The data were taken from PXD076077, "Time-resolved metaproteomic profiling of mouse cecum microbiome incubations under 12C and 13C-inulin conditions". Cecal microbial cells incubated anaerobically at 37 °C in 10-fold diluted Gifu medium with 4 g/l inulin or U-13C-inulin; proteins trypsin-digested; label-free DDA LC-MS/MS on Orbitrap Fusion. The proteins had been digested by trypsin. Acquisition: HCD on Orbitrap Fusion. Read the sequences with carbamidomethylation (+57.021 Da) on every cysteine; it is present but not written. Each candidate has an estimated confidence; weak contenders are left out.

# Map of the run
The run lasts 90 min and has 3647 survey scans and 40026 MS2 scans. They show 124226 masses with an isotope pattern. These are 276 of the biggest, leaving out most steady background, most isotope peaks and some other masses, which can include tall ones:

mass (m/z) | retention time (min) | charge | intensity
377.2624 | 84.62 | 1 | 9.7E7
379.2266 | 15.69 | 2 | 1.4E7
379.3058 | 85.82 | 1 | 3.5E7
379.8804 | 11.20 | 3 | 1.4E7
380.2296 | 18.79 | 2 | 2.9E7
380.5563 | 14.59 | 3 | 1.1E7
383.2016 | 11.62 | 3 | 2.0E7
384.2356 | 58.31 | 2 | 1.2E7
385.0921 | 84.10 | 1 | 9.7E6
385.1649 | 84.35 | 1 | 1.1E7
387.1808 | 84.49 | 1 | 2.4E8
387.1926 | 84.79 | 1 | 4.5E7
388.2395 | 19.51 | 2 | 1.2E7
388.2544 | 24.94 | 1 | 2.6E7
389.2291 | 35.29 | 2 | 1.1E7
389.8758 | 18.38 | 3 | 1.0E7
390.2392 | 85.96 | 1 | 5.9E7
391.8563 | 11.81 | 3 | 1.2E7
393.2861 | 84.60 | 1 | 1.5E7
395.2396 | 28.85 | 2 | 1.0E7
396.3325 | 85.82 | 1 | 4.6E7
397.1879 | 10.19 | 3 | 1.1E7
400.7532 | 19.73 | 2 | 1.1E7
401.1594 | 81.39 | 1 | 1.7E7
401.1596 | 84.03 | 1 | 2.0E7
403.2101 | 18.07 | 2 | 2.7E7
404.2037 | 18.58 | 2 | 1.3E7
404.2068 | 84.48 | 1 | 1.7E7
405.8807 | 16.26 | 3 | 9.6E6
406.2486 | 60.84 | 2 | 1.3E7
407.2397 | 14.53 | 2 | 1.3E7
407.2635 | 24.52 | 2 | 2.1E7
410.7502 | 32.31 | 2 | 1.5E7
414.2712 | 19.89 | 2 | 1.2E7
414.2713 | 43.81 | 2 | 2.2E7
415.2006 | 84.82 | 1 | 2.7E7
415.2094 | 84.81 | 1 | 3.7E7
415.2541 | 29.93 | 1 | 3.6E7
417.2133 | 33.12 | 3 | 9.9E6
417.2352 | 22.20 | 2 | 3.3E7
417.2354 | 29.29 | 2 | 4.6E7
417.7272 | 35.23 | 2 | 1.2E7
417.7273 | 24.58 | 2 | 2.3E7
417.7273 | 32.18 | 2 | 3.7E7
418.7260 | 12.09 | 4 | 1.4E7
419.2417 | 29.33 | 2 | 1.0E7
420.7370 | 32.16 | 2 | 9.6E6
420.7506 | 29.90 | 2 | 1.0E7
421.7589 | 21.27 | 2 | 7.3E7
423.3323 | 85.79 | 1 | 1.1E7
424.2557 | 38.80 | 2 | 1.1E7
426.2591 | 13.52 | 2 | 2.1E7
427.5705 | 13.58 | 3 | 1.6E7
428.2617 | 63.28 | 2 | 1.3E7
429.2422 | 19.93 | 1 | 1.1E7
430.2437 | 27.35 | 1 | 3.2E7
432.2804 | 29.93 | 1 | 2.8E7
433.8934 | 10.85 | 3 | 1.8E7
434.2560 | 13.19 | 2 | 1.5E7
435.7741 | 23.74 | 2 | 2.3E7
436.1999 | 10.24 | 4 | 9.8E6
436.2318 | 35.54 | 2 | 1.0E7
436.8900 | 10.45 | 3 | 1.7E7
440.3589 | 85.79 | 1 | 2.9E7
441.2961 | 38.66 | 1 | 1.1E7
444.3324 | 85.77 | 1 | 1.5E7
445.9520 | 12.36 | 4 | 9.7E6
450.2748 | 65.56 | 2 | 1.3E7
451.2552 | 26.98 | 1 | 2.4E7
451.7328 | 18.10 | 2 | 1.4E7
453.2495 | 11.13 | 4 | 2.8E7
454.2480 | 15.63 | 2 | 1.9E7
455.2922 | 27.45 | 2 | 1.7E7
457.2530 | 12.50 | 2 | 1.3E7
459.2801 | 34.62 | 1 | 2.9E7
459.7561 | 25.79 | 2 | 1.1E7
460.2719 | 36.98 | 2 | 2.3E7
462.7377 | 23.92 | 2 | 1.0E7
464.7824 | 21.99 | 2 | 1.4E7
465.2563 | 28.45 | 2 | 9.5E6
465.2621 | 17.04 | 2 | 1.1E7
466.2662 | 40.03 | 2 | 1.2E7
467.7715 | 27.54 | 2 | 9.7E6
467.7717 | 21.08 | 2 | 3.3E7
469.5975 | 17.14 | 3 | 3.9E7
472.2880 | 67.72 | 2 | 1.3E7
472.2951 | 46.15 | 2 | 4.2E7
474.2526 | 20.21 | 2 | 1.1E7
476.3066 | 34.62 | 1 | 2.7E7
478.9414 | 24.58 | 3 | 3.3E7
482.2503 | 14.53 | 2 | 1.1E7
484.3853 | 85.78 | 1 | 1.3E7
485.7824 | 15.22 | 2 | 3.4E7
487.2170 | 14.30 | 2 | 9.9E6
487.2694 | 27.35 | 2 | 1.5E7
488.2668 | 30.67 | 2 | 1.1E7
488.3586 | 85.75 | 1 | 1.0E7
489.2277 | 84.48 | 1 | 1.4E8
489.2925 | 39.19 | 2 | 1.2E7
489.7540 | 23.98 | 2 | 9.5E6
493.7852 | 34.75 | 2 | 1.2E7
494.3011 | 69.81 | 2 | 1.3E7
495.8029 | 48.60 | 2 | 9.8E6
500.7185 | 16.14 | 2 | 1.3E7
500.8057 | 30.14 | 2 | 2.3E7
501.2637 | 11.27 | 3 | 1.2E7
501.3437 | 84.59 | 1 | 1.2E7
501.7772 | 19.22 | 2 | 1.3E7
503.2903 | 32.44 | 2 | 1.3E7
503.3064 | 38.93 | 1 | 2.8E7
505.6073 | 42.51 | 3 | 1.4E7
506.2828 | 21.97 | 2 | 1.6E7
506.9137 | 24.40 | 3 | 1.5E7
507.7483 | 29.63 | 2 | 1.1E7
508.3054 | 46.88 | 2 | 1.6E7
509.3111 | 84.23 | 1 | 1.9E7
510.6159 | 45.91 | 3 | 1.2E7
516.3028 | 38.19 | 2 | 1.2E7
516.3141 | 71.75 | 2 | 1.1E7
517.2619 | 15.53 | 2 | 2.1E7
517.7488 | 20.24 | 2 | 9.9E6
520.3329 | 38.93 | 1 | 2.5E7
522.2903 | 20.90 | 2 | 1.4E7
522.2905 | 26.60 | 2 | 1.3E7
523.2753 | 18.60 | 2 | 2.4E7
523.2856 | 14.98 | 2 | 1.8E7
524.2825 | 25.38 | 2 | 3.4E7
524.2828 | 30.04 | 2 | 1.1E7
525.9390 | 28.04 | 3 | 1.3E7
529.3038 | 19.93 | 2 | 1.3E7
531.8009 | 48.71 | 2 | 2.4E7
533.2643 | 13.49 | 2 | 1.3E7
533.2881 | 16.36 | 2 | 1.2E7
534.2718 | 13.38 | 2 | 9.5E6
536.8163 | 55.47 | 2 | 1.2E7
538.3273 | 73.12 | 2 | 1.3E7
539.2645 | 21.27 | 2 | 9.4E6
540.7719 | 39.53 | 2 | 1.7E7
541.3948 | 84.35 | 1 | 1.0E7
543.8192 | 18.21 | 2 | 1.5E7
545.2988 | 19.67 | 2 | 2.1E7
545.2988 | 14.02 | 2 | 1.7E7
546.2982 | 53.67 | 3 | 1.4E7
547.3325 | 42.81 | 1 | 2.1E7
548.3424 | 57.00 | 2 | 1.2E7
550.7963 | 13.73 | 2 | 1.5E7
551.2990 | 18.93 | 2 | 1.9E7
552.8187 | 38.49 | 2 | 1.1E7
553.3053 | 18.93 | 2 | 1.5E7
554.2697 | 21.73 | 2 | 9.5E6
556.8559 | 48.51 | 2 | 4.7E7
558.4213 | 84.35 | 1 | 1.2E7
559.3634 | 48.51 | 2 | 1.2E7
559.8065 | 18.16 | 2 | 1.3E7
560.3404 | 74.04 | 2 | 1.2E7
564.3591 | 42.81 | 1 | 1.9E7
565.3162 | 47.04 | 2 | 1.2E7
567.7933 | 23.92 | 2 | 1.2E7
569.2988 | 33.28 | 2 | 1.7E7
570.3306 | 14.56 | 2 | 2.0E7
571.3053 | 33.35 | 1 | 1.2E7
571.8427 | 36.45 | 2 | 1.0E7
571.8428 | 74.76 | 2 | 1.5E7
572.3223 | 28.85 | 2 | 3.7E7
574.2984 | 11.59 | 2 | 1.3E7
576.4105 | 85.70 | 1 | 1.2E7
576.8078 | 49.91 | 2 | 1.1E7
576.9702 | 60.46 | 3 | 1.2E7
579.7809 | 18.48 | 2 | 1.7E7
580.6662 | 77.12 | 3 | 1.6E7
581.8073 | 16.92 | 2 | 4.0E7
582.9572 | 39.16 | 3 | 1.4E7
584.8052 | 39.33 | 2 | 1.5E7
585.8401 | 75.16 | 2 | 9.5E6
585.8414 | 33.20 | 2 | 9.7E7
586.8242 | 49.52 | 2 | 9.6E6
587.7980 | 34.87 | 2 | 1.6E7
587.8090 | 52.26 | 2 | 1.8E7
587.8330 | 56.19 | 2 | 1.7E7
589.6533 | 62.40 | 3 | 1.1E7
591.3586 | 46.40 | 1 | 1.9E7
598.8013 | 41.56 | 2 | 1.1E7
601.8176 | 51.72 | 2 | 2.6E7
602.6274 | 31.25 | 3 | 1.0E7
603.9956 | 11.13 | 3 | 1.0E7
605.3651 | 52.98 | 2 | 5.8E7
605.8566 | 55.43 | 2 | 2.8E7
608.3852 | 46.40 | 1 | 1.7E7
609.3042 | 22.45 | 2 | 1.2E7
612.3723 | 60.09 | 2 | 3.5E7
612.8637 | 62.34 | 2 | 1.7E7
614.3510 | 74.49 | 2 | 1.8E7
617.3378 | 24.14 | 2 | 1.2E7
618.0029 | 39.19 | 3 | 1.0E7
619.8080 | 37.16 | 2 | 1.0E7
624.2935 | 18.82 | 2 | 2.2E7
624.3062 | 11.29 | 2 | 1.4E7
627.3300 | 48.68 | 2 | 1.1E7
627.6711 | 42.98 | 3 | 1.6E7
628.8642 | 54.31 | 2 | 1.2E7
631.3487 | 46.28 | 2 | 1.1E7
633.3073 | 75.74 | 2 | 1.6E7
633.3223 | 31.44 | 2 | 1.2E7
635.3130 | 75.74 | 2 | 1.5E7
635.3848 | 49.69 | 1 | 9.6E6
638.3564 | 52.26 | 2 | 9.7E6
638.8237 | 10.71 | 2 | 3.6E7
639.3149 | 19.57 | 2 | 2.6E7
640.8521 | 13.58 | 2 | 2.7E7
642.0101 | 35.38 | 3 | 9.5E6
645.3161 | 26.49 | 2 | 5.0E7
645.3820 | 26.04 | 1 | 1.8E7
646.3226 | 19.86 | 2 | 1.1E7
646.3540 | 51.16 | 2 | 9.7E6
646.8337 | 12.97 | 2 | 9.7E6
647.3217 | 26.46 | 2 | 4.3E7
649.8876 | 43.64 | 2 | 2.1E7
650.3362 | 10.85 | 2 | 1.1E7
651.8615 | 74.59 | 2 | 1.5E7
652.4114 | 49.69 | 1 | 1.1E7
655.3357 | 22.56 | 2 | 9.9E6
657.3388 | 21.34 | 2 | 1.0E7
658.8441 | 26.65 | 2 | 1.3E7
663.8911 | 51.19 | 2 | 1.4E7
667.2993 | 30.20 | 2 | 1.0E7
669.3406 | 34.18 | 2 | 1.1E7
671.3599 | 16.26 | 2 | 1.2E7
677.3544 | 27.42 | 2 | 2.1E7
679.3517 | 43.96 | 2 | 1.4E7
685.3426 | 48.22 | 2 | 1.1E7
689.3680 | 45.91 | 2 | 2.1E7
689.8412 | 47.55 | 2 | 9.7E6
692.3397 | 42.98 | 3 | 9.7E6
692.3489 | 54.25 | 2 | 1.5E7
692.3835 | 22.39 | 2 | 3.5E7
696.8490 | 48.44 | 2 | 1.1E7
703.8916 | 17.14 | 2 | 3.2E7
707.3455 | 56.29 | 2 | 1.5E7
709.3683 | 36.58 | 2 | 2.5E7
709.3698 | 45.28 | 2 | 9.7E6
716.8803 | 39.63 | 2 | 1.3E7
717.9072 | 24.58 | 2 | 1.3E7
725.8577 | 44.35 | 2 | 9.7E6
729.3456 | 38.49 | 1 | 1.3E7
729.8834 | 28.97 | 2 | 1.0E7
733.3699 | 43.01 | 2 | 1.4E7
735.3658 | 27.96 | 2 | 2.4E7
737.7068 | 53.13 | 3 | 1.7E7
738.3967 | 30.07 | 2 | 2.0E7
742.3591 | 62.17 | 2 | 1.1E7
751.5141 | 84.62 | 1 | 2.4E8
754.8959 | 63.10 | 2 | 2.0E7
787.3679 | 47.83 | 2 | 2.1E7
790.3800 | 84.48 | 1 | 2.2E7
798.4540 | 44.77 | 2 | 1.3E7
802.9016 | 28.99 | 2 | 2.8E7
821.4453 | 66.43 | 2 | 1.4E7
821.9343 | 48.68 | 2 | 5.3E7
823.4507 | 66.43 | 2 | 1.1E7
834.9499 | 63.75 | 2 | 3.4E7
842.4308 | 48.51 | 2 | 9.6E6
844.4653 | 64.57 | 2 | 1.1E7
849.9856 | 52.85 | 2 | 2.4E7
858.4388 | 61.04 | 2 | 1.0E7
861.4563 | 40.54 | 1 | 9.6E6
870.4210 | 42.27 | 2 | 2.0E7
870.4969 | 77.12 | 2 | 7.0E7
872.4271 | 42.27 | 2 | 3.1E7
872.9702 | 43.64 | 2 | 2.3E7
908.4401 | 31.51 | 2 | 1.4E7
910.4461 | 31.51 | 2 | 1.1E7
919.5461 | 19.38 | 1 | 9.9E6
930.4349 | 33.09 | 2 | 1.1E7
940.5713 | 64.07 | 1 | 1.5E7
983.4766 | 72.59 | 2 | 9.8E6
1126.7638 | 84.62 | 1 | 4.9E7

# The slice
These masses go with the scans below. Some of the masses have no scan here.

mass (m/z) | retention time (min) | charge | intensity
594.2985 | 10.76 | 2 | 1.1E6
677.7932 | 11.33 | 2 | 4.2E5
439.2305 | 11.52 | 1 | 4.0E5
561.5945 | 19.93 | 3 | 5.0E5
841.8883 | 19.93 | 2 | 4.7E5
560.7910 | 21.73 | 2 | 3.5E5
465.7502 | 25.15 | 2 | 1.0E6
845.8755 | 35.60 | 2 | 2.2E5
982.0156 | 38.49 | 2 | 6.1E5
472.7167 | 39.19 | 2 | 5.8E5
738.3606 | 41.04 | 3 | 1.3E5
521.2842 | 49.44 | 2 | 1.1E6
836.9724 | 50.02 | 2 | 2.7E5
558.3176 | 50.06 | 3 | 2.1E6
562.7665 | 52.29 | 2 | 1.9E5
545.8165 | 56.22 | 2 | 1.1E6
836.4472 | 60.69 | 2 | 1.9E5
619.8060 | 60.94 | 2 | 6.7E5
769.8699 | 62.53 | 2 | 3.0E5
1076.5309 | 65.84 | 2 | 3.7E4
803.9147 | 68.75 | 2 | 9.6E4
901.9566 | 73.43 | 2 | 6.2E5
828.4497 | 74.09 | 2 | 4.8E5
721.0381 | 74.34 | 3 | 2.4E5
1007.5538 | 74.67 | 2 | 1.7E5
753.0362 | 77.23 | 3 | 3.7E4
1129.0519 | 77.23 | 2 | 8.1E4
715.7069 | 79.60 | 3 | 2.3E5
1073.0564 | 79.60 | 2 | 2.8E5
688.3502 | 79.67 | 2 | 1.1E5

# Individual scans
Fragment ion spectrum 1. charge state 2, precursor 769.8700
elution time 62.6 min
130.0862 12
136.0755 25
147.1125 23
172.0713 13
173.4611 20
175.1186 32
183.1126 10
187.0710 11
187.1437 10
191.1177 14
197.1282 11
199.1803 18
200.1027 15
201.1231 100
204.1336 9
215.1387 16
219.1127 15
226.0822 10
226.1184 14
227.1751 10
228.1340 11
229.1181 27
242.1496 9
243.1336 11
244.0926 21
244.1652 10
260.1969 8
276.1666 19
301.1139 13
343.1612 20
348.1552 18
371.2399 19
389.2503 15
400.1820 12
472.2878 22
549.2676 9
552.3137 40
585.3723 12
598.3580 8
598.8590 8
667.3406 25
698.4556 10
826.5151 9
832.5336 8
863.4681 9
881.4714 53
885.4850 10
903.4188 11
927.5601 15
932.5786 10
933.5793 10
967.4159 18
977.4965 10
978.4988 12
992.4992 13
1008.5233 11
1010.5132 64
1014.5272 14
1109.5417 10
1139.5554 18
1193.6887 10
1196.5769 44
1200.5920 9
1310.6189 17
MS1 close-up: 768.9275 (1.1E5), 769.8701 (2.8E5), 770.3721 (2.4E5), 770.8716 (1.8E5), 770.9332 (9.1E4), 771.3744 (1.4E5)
Match: DLNGEELTDYLTR 0.99
Explained peaks: 136.0755 = Imm-Y | 172.0713 = NG internal | 175.1186 = y1 | 187.0710 = GE internal | 187.1437 = LT-CO internal | 197.1282 = LT-H2O internal | 201.1231 = a2 | 215.1387 = LT internal | 228.1340 = LN internal | 229.1181 = b2 | 243.1336 = EL internal | 276.1666 = y2 | 301.1139 = NGE internal | 343.1612 = b3 | 371.2399 = y3-H2O | 389.2503 = y3 | 400.1820 = b4 | 552.3137 = y4 | 667.3406 = y5 | 863.4681 = y7-H2O | 881.4714 = y7 | 992.4992 = y8-H2O | 1010.5132 = y8 | 1139.5554 = y9 | 1196.5769 = y10 | 1310.6189 = y11

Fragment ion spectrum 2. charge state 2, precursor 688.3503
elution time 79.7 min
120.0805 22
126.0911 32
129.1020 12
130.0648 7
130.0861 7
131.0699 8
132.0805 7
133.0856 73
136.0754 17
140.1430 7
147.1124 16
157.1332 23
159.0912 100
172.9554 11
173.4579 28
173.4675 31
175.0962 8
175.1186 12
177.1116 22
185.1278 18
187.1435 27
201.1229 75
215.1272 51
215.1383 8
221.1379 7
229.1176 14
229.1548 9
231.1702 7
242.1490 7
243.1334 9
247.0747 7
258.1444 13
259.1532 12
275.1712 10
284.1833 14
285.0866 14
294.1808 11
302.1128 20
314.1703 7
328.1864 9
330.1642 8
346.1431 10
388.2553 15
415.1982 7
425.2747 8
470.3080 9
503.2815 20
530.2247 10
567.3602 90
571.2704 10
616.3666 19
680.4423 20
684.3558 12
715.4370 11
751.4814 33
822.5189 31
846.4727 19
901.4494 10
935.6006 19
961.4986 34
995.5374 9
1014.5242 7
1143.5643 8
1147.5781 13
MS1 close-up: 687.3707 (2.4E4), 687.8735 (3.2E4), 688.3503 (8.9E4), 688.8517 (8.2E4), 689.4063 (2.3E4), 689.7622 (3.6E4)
Match: DLWN(deam)MVLDLQK 0.99
Explained peaks: 129.1020 = y1-H2O | 130.0861 = y1-NH3 | 147.1124 = y1 | 159.0912 = Imm-W | 201.1229 = a2 | 229.1176 = b2 | 258.1444 = y2-NH3 | 275.1712 = y2 | 328.1864 = VLD internal | 346.1431 = N(deam)MV internal | 388.2553 = y3 | 415.1982 = b3 | 503.2815 = y4 | 530.2247 = b4 | 616.3666 = y5 | 715.4370 = y6 | 846.4727 = y7 | 961.4986 = y8 | 1147.5781 = y9

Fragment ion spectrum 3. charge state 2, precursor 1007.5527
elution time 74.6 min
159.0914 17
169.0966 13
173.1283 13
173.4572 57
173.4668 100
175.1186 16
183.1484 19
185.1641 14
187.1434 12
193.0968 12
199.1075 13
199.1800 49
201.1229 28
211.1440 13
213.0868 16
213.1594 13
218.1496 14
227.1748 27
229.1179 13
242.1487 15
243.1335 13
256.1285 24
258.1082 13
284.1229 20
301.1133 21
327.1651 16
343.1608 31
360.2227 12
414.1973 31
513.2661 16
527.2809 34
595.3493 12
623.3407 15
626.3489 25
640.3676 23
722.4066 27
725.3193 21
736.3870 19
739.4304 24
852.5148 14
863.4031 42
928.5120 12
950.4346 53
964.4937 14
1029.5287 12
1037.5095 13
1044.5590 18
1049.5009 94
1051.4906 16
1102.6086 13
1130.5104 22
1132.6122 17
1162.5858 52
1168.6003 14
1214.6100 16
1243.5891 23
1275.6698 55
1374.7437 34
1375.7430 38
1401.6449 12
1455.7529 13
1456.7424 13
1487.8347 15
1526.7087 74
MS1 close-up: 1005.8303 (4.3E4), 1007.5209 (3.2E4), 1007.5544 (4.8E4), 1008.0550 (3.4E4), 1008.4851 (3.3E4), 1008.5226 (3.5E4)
Match: none found

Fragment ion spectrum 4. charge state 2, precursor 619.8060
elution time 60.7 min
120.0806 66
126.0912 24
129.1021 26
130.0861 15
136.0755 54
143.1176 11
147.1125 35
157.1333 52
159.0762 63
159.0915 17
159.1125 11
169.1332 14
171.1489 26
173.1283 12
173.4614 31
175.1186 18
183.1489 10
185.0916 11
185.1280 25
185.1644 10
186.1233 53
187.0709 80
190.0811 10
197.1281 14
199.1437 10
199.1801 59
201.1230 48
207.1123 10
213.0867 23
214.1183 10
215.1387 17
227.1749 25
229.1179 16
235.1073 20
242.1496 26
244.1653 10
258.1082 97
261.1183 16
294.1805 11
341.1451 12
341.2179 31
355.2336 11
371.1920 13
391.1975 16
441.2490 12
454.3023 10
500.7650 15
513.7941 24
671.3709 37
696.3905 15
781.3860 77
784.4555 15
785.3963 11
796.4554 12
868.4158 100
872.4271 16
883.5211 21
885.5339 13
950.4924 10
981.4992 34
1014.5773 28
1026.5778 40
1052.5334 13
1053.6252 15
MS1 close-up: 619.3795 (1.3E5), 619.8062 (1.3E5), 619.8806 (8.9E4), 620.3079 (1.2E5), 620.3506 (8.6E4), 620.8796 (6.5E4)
Match: DAALSPQDFFK 0.99
Explained peaks: 120.0806 = Imm-F | 129.1021 = y1-H2O | 130.0861 = y1-NH3 | 147.1125 = y1 | 159.0762 = a2 | 187.0709 = b2 | 258.1082 = b3 | 294.1805 = y2 | 341.1451 = PQD internal | 371.1920 = b4 | 391.1975 = y6(2+) | 441.2490 = y3 | 781.3860 = y6 | 868.4158 = y7 | 981.4992 = y8 | 1052.5334 = y9

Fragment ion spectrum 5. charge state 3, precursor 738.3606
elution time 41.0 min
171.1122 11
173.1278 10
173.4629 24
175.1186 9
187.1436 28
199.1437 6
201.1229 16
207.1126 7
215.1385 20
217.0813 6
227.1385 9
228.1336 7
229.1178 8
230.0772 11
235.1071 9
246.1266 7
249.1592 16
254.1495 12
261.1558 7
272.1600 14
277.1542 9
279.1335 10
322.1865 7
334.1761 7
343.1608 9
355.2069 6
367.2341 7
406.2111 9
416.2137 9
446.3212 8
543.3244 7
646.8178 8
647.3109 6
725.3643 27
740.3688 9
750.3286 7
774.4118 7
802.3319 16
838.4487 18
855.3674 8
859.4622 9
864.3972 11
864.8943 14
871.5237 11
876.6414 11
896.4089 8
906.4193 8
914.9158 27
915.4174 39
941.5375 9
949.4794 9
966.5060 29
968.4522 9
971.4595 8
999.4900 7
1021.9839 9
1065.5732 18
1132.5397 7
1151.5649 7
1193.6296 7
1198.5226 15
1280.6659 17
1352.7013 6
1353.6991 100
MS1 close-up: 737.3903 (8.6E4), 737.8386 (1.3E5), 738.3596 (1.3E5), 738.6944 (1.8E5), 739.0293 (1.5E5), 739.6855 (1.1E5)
Match: GITITSAATTCHWTLEDHAK 0.90
Explained peaks: 171.1122 = b2 | 201.1229 = y2-NH3 | 254.1495 = b3-H2O | 272.1600 = b3 | 355.2069 = y3 | 367.2341 = b4-H2O | 864.3972 = y15(2+) | 864.8943 = y15(2+)+i | 914.9158 = y16(2+) | 915.4174 = y16(2+)+i | 971.4595 = y17(2+) | 999.4900 = y8 | 1021.9839 = y18(2+)

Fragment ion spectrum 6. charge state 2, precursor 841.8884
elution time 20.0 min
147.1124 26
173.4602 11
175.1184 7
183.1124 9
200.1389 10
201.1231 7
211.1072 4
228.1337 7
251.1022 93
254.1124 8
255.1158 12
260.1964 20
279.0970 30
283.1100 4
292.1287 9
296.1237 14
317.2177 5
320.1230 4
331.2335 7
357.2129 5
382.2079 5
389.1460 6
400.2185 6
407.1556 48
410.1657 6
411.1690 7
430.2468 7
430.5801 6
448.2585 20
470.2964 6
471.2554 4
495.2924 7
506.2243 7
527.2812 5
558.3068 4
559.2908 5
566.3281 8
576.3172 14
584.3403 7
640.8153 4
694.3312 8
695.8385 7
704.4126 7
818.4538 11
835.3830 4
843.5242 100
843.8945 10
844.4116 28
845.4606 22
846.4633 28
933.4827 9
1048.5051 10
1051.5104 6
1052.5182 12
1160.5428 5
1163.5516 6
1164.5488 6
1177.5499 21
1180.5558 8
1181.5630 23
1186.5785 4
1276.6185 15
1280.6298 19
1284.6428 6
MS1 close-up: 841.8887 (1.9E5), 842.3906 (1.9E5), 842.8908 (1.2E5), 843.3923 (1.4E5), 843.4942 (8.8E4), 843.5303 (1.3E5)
Match: DYQVEDDNKQGMIK 0.99
Explained peaks: 147.1124 = y1 | 200.1389 = QV-CO internal | 228.1337 = QV internal | 251.1022 = a2 | 260.1964 = y2 | 279.0970 = b2 | 292.1287 = YQ internal | 389.1460 = b3-H2O | 407.1556 = b3 | 430.2468 = y4-H2O | 448.2585 = y4 | 506.2243 = b4 | 559.2908 = y5-NH3 | 576.3172 = y5 | 694.3312 = y12-NH3(2+) | 704.4126 = y6 | 818.4538 = y7 | 933.4827 = y8 | 1048.5051 = y9 | 1177.5499 = y10 | 1276.6185 = y11

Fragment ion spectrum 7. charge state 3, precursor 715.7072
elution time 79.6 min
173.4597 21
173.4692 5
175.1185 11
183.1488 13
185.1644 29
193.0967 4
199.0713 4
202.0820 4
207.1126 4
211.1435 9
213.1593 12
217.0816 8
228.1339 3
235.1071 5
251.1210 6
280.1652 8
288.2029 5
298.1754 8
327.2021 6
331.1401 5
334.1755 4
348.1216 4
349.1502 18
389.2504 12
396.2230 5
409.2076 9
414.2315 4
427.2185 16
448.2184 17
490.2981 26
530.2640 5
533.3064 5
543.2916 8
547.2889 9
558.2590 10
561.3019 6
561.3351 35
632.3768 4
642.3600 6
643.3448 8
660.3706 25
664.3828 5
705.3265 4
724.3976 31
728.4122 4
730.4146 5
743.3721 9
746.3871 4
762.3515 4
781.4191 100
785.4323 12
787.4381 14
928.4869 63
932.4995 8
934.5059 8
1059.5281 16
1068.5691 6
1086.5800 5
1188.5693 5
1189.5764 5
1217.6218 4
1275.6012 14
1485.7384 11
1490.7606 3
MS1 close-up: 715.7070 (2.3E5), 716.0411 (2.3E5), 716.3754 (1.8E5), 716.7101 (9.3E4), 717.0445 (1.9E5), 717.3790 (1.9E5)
Match: VINSFVPLSEMFGYATTLR 0.99
Explained peaks: 175.1185 = y1 | 183.1488 = PL-CO internal | 185.1644 = a2 | 199.0713 = SE-H2O internal | 202.0820 = NS internal | 207.1126 = SF-CO internal | 211.1435 = PL internal | 213.1593 = b2 | 217.0816 = SE internal | 228.1339 = IN internal | 235.1071 = SF internal | 280.1652 = PLS-H2O internal | 288.2029 = y2 | 298.1754 = PLS internal | 327.2021 = b3 | 331.1401 = NSF-H2O internal | 334.1755 = SFV internal | 348.1216 = SEM internal | 349.1502 = NSF internal | 389.2504 = y3 | 396.2230 = b4-H2O | 414.2315 = b4 | 427.2185 = PLSE internal | 448.2184 = NSFV internal | 490.2981 = y4 | 530.2640 = y9(2+) | 533.3064 = a5 | 543.2916 = b5-H2O | 558.2590 = PLSEM internal | 561.3019 = b5 | 561.3351 = y5 | 632.3768 = a6 | 642.3600 = b6-H2O | 643.3448 = b6-NH3 | 660.3706 = b6 | 705.3265 = PLSEMF internal | 724.3976 = y6 | 743.3721 = y13(2+) | 781.4191 = y7 | 928.4869 = y8 | 1059.5281 = y9 | 1068.5691 = b10-H2O | 1086.5800 = b10 | 1188.5693 = y10 | 1189.5764 = y10+i | 1217.6218 = b11 | 1275.6012 = y11 | 1485.7384 = y13

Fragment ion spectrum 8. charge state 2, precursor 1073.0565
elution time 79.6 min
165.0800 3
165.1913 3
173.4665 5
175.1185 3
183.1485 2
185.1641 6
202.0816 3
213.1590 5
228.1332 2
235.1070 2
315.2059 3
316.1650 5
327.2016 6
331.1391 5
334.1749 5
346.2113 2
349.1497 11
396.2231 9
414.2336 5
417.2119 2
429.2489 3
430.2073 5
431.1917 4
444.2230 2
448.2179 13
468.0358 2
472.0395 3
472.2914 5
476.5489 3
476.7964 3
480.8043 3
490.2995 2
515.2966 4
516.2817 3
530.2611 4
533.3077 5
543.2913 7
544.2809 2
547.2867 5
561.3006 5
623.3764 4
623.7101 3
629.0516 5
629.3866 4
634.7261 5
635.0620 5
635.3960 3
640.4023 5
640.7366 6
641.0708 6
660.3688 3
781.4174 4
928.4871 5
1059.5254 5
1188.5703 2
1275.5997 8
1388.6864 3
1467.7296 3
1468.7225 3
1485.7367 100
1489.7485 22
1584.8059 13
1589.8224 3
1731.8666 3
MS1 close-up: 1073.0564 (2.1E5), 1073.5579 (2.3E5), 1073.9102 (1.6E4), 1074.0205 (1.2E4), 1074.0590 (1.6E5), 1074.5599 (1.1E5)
The same neutral mass as scan 7, in a different charge state and at about the same time. Shared peaks include scan 7's y4, y7, y8, y9, y9(2+), y10, y11 and y13.
Match: VINSFVPLSEMFGYATTLR 0.99
Explained peaks: 175.1185 = y1 | 185.1641 = a2 | 202.0816 = NS internal | 213.1590 = b2 | 228.1332 = IN internal | 235.1070 = SF internal | 316.1650 = SFV-H2O internal | 327.2016 = b3 | 331.1391 = NSF-H2O internal | 334.1749 = SFV internal | 349.1497 = NSF internal | 396.2231 = b4-H2O | 414.2336 = b4 | 448.2179 = NSFV internal | 472.2914 = y4-H2O | 490.2995 = y4 | 530.2611 = y9(2+) | 533.3077 = a5 | 543.2913 = b5-H2O | 561.3006 = b5 | 660.3688 = b6 | 781.4174 = y7 | 928.4871 = y8 | 1059.5254 = y9 | 1188.5703 = y10 | 1275.5997 = y11 | 1388.6864 = y12 | 1467.7296 = y13-H2O | 1468.7225 = y13-NH3 | 1485.7367 = y13 | 1731.8666 = y15

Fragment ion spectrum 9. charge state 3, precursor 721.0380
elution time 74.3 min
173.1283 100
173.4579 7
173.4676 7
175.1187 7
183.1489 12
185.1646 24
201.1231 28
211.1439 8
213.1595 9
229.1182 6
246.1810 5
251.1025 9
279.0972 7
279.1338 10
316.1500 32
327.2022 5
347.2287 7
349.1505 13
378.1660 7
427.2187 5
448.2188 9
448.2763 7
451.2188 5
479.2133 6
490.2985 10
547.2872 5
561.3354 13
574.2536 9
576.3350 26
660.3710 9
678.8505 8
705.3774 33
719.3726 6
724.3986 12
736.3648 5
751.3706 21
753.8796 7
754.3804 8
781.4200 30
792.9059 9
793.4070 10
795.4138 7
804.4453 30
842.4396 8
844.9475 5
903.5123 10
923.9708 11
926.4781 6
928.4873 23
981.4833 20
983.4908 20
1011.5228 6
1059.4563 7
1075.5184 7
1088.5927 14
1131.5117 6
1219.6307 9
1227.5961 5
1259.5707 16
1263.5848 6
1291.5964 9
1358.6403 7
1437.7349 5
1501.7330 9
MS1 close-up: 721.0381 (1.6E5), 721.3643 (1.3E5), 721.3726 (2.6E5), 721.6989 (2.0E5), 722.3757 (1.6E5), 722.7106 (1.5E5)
Compared with scan 7, the neutral mass is about 15.99 Da heavier. Recurring here: that scan's b3, b6, y1, y4, y5, y6, y7 and y8. Shifted by that mass, divided by the ion's charge: scan 7's y9 to 1075.5184, y11 to 1291.5964, y13 to 1501.7330, y13(2+) to 751.3706.
Match: VINSFVPLSEM(ox)FGYATTLR 0.99
Explained peaks: 175.1187 = y1 | 185.1646 = a2 | 213.1595 = b2 | 327.2022 = b3 | 349.1505 = NSF internal | 427.2187 = PLSE internal | 448.2188 = NSFV internal | 490.2985 = y4 | 561.3354 = y5 | 574.2536 = PLSEM(ox) internal | 660.3710 = b6 | 719.3726 = y13-CH4SO(2+) | 724.3986 = y6 | 751.3706 = y13(2+) | 781.4200 = y7 | 928.4873 = y8 | 1011.5228 = y9-CH4SO | 1075.5184 = y9 | 1227.5961 = y11-CH4SO | 1291.5964 = y11 | 1437.7349 = y13-CH4SO | 1501.7330 = y13

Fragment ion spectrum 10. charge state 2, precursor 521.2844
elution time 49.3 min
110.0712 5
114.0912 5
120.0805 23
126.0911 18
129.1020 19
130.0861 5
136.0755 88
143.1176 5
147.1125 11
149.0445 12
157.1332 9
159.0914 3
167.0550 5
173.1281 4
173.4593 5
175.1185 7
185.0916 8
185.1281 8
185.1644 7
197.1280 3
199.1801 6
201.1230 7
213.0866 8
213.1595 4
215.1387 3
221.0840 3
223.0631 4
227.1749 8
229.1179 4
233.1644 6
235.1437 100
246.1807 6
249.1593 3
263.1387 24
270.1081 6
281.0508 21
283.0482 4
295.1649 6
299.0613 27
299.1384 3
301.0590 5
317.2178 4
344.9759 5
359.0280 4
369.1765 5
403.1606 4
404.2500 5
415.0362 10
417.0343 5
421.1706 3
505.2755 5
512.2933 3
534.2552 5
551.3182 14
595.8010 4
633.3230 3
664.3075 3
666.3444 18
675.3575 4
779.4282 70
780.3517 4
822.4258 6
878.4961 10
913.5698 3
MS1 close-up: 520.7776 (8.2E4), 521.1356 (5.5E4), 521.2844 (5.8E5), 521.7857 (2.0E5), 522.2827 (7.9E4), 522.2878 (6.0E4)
Match: YVLDFSAVK 0.99
Explained peaks: 120.0805 = Imm-F | 129.1020 = y1-H2O | 130.0861 = y1-NH3 | 136.0755 = Imm-Y | 147.1125 = y1 | 185.1644 = VL-CO internal | 201.1230 = LD-CO internal | 213.1595 = VL internal | 229.1179 = LD internal | 235.1437 = a2 | 246.1807 = y2 | 263.1387 = b2 | 317.2178 = y3 | 404.2500 = y4 | 421.1706 = DFSA internal | 551.3182 = y5 | 666.3444 = y6 | 779.4282 = y7 | 878.4961 = y8

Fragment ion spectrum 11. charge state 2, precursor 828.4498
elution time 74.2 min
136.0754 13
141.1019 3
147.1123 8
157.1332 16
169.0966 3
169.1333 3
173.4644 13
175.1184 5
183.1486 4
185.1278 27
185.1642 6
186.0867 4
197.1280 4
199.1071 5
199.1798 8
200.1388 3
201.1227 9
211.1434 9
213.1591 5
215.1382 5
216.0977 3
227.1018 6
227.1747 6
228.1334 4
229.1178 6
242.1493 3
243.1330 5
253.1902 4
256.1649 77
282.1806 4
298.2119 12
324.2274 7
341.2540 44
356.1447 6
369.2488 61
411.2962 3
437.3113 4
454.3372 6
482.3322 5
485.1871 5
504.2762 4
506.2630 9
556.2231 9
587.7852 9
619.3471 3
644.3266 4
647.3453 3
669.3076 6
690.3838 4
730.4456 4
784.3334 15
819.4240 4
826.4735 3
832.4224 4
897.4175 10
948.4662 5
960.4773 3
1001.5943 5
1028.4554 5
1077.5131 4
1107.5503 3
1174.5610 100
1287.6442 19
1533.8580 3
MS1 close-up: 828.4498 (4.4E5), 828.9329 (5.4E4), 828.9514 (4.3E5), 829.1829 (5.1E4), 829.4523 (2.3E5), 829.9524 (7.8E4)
Match: LAAIIPEEEAIDLMK 0.99
Explained peaks: 147.1123 = y1 | 157.1332 = a2 | 183.1486 = IP-CO internal | 185.1278 = b2 | 199.1071 = PE-CO internal | 199.1798 = II-CO internal | 201.1227 = ID-CO internal | 211.1434 = IP internal | 227.1018 = PE internal | 227.1747 = II internal | 229.1178 = ID internal | 256.1649 = b3 | 298.2119 = AII internal | 324.2274 = IIP internal | 341.2540 = a4 | 356.1447 = PEE internal | 369.2488 = b4 | 454.3372 = a5 | 482.3322 = b5 | 485.1871 = PEEE internal | 506.2630 = y4 | 556.2231 = PEEEA internal | 587.7852 = y10(2+) | 619.3471 = y5 | 644.3266 = y11(2+) | 669.3076 = PEEEAI internal | 690.3838 = y6 | 819.4240 = y7 | 948.4662 = y8 | 1077.5131 = y9 | 1174.5610 = y10 | 1287.6442 = y11

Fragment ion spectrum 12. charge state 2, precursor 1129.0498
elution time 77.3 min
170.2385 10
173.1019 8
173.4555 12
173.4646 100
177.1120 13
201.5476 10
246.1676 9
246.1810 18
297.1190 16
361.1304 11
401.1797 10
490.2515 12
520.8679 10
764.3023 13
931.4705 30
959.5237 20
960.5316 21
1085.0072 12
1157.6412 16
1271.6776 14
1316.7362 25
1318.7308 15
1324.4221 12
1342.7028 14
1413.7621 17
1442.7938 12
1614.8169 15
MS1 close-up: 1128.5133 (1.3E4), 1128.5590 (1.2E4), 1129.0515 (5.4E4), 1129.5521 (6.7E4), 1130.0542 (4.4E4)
Match: ENAEQANSAANLIEQAIEDVK 0.90
Explained peaks: 246.1810 = y2 | 297.1190 = b3-H2O | 401.1797 = QANS internal | 490.2515 = y4 | 931.4705 = y8 | 1157.6412 = y10 | 1271.6776 = y11 | 1342.7028 = y12 | 1413.7621 = y13 | 1614.8169 = y15

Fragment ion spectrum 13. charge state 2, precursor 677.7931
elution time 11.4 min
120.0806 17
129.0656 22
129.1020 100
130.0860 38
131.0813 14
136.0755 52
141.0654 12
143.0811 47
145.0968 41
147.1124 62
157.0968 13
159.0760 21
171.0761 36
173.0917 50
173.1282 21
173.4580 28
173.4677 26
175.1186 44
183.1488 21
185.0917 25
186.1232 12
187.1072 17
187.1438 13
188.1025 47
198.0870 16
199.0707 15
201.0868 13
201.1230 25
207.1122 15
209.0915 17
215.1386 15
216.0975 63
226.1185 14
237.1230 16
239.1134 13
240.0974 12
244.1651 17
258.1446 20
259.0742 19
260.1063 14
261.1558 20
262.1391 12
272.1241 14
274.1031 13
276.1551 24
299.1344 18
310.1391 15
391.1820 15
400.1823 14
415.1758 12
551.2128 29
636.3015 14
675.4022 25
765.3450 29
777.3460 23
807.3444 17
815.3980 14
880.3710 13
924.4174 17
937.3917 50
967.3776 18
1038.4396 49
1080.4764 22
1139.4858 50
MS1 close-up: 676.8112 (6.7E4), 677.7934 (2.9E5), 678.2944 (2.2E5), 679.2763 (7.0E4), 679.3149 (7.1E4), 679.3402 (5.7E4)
Match: NTTTGDTLCDEK 0.99
Explained peaks: 129.1020 = y1-H2O | 130.0860 = y1-NH3 | 147.1124 = y1 | 188.1025 = a2 | 198.0870 = b2-H2O | 199.0707 = b2-NH3 | 216.0975 = b2 | 258.1446 = y2-H2O | 274.1031 = TGD internal | 276.1551 = y2 | 299.1344 = b3-H2O | 391.1820 = y3 | 400.1823 = b4-H2O | 551.2128 = y4 | 765.3450 = y6 | 880.3710 = y7 | 937.3917 = y8 | 1038.4396 = y9 | 1139.4858 = y10

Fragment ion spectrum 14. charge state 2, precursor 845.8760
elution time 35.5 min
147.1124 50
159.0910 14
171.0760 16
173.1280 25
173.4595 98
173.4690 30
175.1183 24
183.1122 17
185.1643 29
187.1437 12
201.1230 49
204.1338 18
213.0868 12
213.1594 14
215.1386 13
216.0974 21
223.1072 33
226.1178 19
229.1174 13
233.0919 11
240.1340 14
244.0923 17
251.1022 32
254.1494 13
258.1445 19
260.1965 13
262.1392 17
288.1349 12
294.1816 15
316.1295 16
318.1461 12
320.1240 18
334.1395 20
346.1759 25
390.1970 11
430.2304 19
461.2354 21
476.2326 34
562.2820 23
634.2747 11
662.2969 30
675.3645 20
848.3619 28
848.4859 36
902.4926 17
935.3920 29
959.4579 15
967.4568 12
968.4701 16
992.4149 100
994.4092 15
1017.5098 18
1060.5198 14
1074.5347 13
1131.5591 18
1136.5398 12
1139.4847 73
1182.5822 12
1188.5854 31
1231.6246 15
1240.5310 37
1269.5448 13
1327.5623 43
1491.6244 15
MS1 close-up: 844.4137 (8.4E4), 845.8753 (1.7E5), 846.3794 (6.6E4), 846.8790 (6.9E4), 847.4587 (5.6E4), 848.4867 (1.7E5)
Match: LSYSTFGSGEGEDVDK 0.99
Explained peaks: 147.1124 = y1 | 173.1280 = a2 | 183.1122 = b2-H2O | 201.1230 = b2 | 244.0923 = GEG internal | 262.1392 = y2 | 346.1759 = b3-H2O | 476.2326 = y4 | 662.2969 = y6 | 848.3619 = y8 | 935.3920 = y9 | 992.4149 = y10 | 1139.4847 = y11 | 1240.5310 = y12 | 1327.5623 = y13

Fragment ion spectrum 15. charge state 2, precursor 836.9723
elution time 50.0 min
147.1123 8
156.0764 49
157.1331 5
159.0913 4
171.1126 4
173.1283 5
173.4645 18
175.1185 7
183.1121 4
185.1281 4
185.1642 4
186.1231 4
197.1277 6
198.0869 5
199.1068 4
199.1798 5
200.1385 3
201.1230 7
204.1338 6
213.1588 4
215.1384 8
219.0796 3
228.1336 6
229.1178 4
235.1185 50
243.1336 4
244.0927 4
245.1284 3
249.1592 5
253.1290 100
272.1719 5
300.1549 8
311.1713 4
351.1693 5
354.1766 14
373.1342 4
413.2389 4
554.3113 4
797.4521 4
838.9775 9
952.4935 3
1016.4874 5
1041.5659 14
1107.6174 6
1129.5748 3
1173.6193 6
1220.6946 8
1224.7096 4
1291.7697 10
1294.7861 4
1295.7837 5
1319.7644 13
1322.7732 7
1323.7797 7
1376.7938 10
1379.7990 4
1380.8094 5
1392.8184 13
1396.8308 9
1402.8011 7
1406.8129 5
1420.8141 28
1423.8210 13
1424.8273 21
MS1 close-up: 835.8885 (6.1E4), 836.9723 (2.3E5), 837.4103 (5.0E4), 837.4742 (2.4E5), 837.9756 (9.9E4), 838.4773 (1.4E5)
Match: LADLIDRPNVLVTPH 0.99
Explained peaks: 156.0764 = y1 | 157.1331 = a2 | 171.1126 = TP-CO internal | 173.1283 = VT-CO internal | 183.1121 = VT-H2O internal | 185.1281 = b2 | 185.1642 = VL-CO internal | 199.1068 = TP internal | 201.1230 = VT internal | 213.1588 = VL internal | 229.1178 = DL internal | 235.1185 = y2-H2O | 253.1290 = y2 | 300.1549 = b3 | 311.1713 = PNV internal | 354.1766 = y3 | 413.2389 = b4 | 554.3113 = b10(2+) | 797.4521 = b7 | 1107.6174 = b10 | 1220.6946 = b11 | 1291.7697 = a12 | 1319.7644 = b12 | 1392.8184 = a13 | 1402.8011 = b13-H2O | 1420.8141 = b13

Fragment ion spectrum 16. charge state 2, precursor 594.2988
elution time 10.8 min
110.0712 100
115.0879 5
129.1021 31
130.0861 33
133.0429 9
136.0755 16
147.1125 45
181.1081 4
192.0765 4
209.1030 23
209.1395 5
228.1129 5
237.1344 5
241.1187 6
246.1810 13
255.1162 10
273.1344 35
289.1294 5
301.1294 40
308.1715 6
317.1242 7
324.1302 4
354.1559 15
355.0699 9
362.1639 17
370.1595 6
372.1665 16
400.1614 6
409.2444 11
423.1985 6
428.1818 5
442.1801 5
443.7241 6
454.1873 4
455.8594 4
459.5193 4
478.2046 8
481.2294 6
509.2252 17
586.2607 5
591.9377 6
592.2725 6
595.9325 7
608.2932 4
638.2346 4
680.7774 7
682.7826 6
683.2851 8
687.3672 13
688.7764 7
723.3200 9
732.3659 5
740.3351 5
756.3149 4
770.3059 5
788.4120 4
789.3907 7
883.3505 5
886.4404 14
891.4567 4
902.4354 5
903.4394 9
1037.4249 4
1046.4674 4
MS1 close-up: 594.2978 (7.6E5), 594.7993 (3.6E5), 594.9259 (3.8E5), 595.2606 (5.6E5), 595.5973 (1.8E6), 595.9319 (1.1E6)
Match: VGQDTPDTQVK 0.99
Explained peaks: 129.1021 = a2 | 130.0861 = y1-NH3 | 147.1125 = y1 | 246.1810 = y2 | 687.3672 = y6 | 788.4120 = y7 | 903.4394 = y8

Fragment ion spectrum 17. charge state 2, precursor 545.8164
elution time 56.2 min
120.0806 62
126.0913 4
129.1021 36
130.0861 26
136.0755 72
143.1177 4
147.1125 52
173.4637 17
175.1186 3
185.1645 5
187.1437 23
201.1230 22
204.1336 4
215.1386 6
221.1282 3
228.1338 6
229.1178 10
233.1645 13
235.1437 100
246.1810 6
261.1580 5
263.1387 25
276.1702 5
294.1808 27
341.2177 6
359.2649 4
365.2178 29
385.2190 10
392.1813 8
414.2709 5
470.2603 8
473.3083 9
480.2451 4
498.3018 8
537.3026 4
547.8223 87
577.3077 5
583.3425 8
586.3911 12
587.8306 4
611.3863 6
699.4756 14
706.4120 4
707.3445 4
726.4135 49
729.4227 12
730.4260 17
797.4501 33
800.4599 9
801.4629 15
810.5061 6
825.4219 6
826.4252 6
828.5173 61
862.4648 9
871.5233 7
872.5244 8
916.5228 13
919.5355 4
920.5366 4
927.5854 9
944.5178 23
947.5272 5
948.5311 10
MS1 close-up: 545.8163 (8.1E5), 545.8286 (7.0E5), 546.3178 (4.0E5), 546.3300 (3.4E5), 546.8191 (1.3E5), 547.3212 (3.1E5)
Match: RLDILDAFK 0.99
Explained peaks: 120.0806 = Imm-F | 129.1021 = y1-H2O | 130.0861 = y1-NH3 | 147.1125 = y1 | 276.1702 = y2-H2O | 294.1808 = y2 | 365.2178 = y3 | 385.2190 = b3 | 480.2451 = y4 | 498.3018 = b4 | 537.3026 = p-NH3(2+) | 611.3863 = b5 | 706.4120 = y6 | 726.4135 = b6 | 797.4501 = b7 | 916.5228 = a8 | 944.5178 = b8
Further peaks fit a co-eluting peptide: YVEILNVIK [z=2] - 263.1387 = b2 | 359.2649 = y3 | 392.1813 = b3 | 473.3083 = y4 | 586.3911 = y5 | 699.4756 = y6 | 828.5173 = y7 | 927.5854 = y8

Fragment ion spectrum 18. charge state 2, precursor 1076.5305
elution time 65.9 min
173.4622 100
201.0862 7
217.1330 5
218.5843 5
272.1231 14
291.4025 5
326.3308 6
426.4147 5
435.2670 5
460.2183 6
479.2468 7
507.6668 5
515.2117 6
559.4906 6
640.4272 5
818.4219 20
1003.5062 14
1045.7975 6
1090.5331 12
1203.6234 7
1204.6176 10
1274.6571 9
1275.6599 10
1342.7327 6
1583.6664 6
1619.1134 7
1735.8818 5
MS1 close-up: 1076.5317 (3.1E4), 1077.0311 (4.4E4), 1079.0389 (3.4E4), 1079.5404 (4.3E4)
Match: EAAFPFSQALSGQPELSSGTK 0.90
Explained peaks: 201.0862 = b2 | 272.1231 = b3 | 460.2183 = PFSQ internal | 479.2468 = y5 | 818.4219 = y8 | 1003.5062 = y10 | 1090.5331 = y11 | 1203.6234 = y12 | 1204.6176 = y12+i | 1274.6571 = y13 | 1275.6599 = y13+i

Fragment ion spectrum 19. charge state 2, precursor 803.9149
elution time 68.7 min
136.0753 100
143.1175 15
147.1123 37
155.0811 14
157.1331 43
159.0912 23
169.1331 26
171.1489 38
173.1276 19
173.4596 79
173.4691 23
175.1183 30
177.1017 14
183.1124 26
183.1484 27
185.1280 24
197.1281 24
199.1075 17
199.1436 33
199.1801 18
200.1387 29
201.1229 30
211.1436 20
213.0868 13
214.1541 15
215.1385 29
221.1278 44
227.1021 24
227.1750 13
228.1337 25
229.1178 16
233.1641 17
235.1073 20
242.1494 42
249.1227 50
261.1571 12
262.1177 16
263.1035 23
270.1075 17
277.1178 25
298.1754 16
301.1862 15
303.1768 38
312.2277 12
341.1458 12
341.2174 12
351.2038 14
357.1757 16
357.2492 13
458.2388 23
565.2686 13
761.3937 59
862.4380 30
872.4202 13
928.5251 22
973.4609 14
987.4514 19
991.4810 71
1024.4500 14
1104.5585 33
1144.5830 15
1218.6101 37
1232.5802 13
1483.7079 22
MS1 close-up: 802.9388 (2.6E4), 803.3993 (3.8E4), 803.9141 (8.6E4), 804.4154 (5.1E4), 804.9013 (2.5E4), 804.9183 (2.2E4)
Match: ALGFNIETPVFDGAR 0.99
Explained peaks: 157.1331 = a2 | 175.1183 = y1 | 185.1280 = b2 | 214.1541 = a3 | 242.1494 = b3 | 298.1754 = TPV internal | 303.1768 = y3 | 357.1757 = NIE internal | 565.2686 = y5 | 761.3937 = y7 | 862.4380 = y8 | 991.4810 = y9 | 1104.5585 = y10 | 1218.6101 = y11

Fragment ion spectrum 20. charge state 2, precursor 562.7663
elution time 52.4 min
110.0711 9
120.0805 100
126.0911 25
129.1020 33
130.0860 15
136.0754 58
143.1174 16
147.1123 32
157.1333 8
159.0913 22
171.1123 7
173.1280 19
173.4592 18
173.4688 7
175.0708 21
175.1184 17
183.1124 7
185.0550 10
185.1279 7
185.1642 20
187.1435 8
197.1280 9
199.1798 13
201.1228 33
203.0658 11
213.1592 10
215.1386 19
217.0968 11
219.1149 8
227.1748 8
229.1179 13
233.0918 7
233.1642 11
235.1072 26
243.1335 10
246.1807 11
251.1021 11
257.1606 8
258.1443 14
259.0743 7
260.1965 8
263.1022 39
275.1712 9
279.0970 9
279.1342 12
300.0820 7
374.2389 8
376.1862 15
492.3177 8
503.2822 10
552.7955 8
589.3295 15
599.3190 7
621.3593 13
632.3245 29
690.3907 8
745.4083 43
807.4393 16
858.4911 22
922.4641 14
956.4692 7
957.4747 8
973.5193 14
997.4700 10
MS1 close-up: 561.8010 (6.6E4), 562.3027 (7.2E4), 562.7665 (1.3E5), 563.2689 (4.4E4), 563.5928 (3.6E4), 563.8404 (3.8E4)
Match: DSDWEFVVK 0.99
Explained peaks: 120.0805 = Imm-F | 129.1020 = y1-H2O | 130.0860 = y1-NH3 | 147.1123 = y1 | 159.0913 = Imm-W | 175.0708 = a2 | 185.0550 = b2-H2O | 203.0658 = b2 | 246.1807 = y2 | 300.0820 = b3-H2O | 376.1862 = EFV internal | 492.3177 = y4 | 621.3593 = y5 | 807.4393 = y6 | 922.4641 = y7

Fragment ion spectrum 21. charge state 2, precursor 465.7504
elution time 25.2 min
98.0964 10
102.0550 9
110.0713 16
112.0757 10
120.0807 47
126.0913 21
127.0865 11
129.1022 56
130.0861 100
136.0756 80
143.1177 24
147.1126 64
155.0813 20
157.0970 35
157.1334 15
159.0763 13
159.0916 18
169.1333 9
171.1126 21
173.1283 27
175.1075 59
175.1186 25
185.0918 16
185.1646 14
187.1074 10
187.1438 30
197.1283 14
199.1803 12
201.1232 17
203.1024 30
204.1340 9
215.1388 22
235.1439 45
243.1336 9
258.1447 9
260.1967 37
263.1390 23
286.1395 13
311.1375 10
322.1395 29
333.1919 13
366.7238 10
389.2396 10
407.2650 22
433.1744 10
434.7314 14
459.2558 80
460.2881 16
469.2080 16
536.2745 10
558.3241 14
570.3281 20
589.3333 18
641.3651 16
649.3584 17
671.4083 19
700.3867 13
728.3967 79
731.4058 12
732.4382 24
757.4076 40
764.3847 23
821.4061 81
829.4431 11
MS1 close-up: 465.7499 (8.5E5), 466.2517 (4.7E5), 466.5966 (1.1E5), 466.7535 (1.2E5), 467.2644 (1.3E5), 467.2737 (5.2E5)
Match: TTTGYFLK 0.75; TTSAYFLK 0.15
Explained peaks for the leading candidate: 120.0807 = Imm-F | 129.1022 = y1-H2O | 130.0861 = y1-NH3 | 136.0756 = Imm-Y | 147.1126 = y1 | 175.1075 = a2 | 185.0918 = b2-H2O | 203.1024 = b2 | 260.1967 = y2 | 286.1395 = b3-H2O | 322.1395 = TGY internal | 407.2650 = y3 | 469.2080 = TGYF internal | 570.3281 = y4 | 728.3967 = y6 | 829.4431 = y7

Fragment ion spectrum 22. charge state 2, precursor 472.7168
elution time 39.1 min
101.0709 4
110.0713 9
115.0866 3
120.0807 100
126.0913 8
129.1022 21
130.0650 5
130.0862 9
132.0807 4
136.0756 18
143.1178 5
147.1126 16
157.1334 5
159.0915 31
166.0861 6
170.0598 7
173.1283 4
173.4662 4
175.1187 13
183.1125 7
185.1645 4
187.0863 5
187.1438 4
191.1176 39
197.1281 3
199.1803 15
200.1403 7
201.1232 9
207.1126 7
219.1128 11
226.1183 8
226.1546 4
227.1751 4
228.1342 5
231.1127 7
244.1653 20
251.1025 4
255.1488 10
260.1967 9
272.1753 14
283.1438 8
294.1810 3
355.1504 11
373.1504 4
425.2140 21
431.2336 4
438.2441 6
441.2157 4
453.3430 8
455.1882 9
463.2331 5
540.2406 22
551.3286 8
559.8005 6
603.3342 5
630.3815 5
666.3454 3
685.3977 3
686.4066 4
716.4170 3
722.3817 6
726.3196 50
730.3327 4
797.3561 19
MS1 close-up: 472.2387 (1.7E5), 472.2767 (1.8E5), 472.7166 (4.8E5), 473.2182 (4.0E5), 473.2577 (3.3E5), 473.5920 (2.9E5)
Match: FAWDSYR 0.99
Explained peaks: 120.0807 = Imm-F | 136.0756 = Imm-Y | 159.0915 = Imm-W | 175.1187 = y1 | 191.1176 = a2 | 219.1128 = b2 | 251.1025 = SY internal | 355.1504 = y5-NH3(2+) | 373.1504 = AWD internal | 425.2140 = y3 | 540.2406 = y4 | 726.3196 = y5 | 797.3561 = y6

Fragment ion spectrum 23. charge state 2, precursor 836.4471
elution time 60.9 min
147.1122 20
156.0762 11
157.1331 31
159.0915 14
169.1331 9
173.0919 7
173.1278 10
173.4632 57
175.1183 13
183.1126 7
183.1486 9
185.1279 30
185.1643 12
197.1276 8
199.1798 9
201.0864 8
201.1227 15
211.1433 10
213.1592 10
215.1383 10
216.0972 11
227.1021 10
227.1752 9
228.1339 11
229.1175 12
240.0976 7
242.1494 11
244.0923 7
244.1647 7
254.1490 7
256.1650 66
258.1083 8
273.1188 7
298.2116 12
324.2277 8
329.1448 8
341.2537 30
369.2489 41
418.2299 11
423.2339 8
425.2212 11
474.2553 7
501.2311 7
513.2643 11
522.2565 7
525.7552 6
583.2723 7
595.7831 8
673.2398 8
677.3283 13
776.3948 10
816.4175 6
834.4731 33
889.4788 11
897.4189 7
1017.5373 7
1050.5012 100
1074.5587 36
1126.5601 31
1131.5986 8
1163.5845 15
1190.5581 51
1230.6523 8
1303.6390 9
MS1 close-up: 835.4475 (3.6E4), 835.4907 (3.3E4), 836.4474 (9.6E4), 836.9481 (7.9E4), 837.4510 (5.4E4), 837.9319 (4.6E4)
Compared with scan 11, this peptide measures about 15.99 Da heavier. Shared peaks include scan 11's b2, b3, b4 and y1. Moved by the same mass, divided by the ion's charge: that scan's y4 to 522.2565, y10 to 1190.5581, y10(2+) to 595.7831, y11 to 1303.6390.
Match: LAAIIPEEEAIDLM(ox)K 0.90
Explained peaks: 147.1122 = y1 | 157.1331 = a2 | 185.1279 = b2 | 256.1650 = b3 | 298.2116 = AII internal | 324.2277 = IIP internal | 341.2537 = a4 | 369.2489 = b4 | 522.2565 = y4 | 595.7831 = y10(2+) | 1126.5601 = y10-CH4SO | 1190.5581 = y10 | 1303.6390 = y11

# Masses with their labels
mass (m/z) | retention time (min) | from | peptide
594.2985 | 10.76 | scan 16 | VGQDTPDTQVK
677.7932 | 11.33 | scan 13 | NTTTGDTLCDEK
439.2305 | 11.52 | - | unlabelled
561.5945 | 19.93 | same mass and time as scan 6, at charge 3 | DYQVEDDNKQGMIK
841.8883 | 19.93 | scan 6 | DYQVEDDNKQGMIK
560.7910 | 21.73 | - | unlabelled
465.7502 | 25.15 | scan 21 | TTTGYFLK (uncertain)
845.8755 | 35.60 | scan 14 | LSYSTFGSGEGEDVDK
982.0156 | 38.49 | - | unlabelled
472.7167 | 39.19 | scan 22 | FAWDSYR
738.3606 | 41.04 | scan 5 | GITITSAATTCHWTLEDHAK
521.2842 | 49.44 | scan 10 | YVLDFSAVK
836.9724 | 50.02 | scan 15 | LADLIDRPNVLVTPH
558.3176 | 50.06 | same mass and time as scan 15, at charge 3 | LADLIDRPNVLVTPH
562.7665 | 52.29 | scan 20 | DSDWEFVVK
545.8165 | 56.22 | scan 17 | RLDILDAFK
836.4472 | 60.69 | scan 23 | LAAIIPEEEAIDLM(ox)K
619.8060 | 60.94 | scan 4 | DAALSPQDFFK
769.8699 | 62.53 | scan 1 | DLNGEELTDYLTR
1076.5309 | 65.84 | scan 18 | EAAFPFSQALSGQPELSSGTK
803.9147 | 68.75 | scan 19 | ALGFNIETPVFDGAR
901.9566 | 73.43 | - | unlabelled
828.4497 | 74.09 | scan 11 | LAAIIPEEEAIDLMK
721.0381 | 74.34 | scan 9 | VINSFVPLSEM(ox)FGYATTLR
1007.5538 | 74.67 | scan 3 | unlabelled
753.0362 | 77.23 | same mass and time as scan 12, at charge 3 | ENAEQANSAANLIEQAIEDVK
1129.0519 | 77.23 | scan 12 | ENAEQANSAANLIEQAIEDVK
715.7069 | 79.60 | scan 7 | VINSFVPLSEMFGYATTLR
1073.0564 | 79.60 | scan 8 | VINSFVPLSEMFGYATTLR
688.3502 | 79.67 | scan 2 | DLWN(deam)MVLDLQK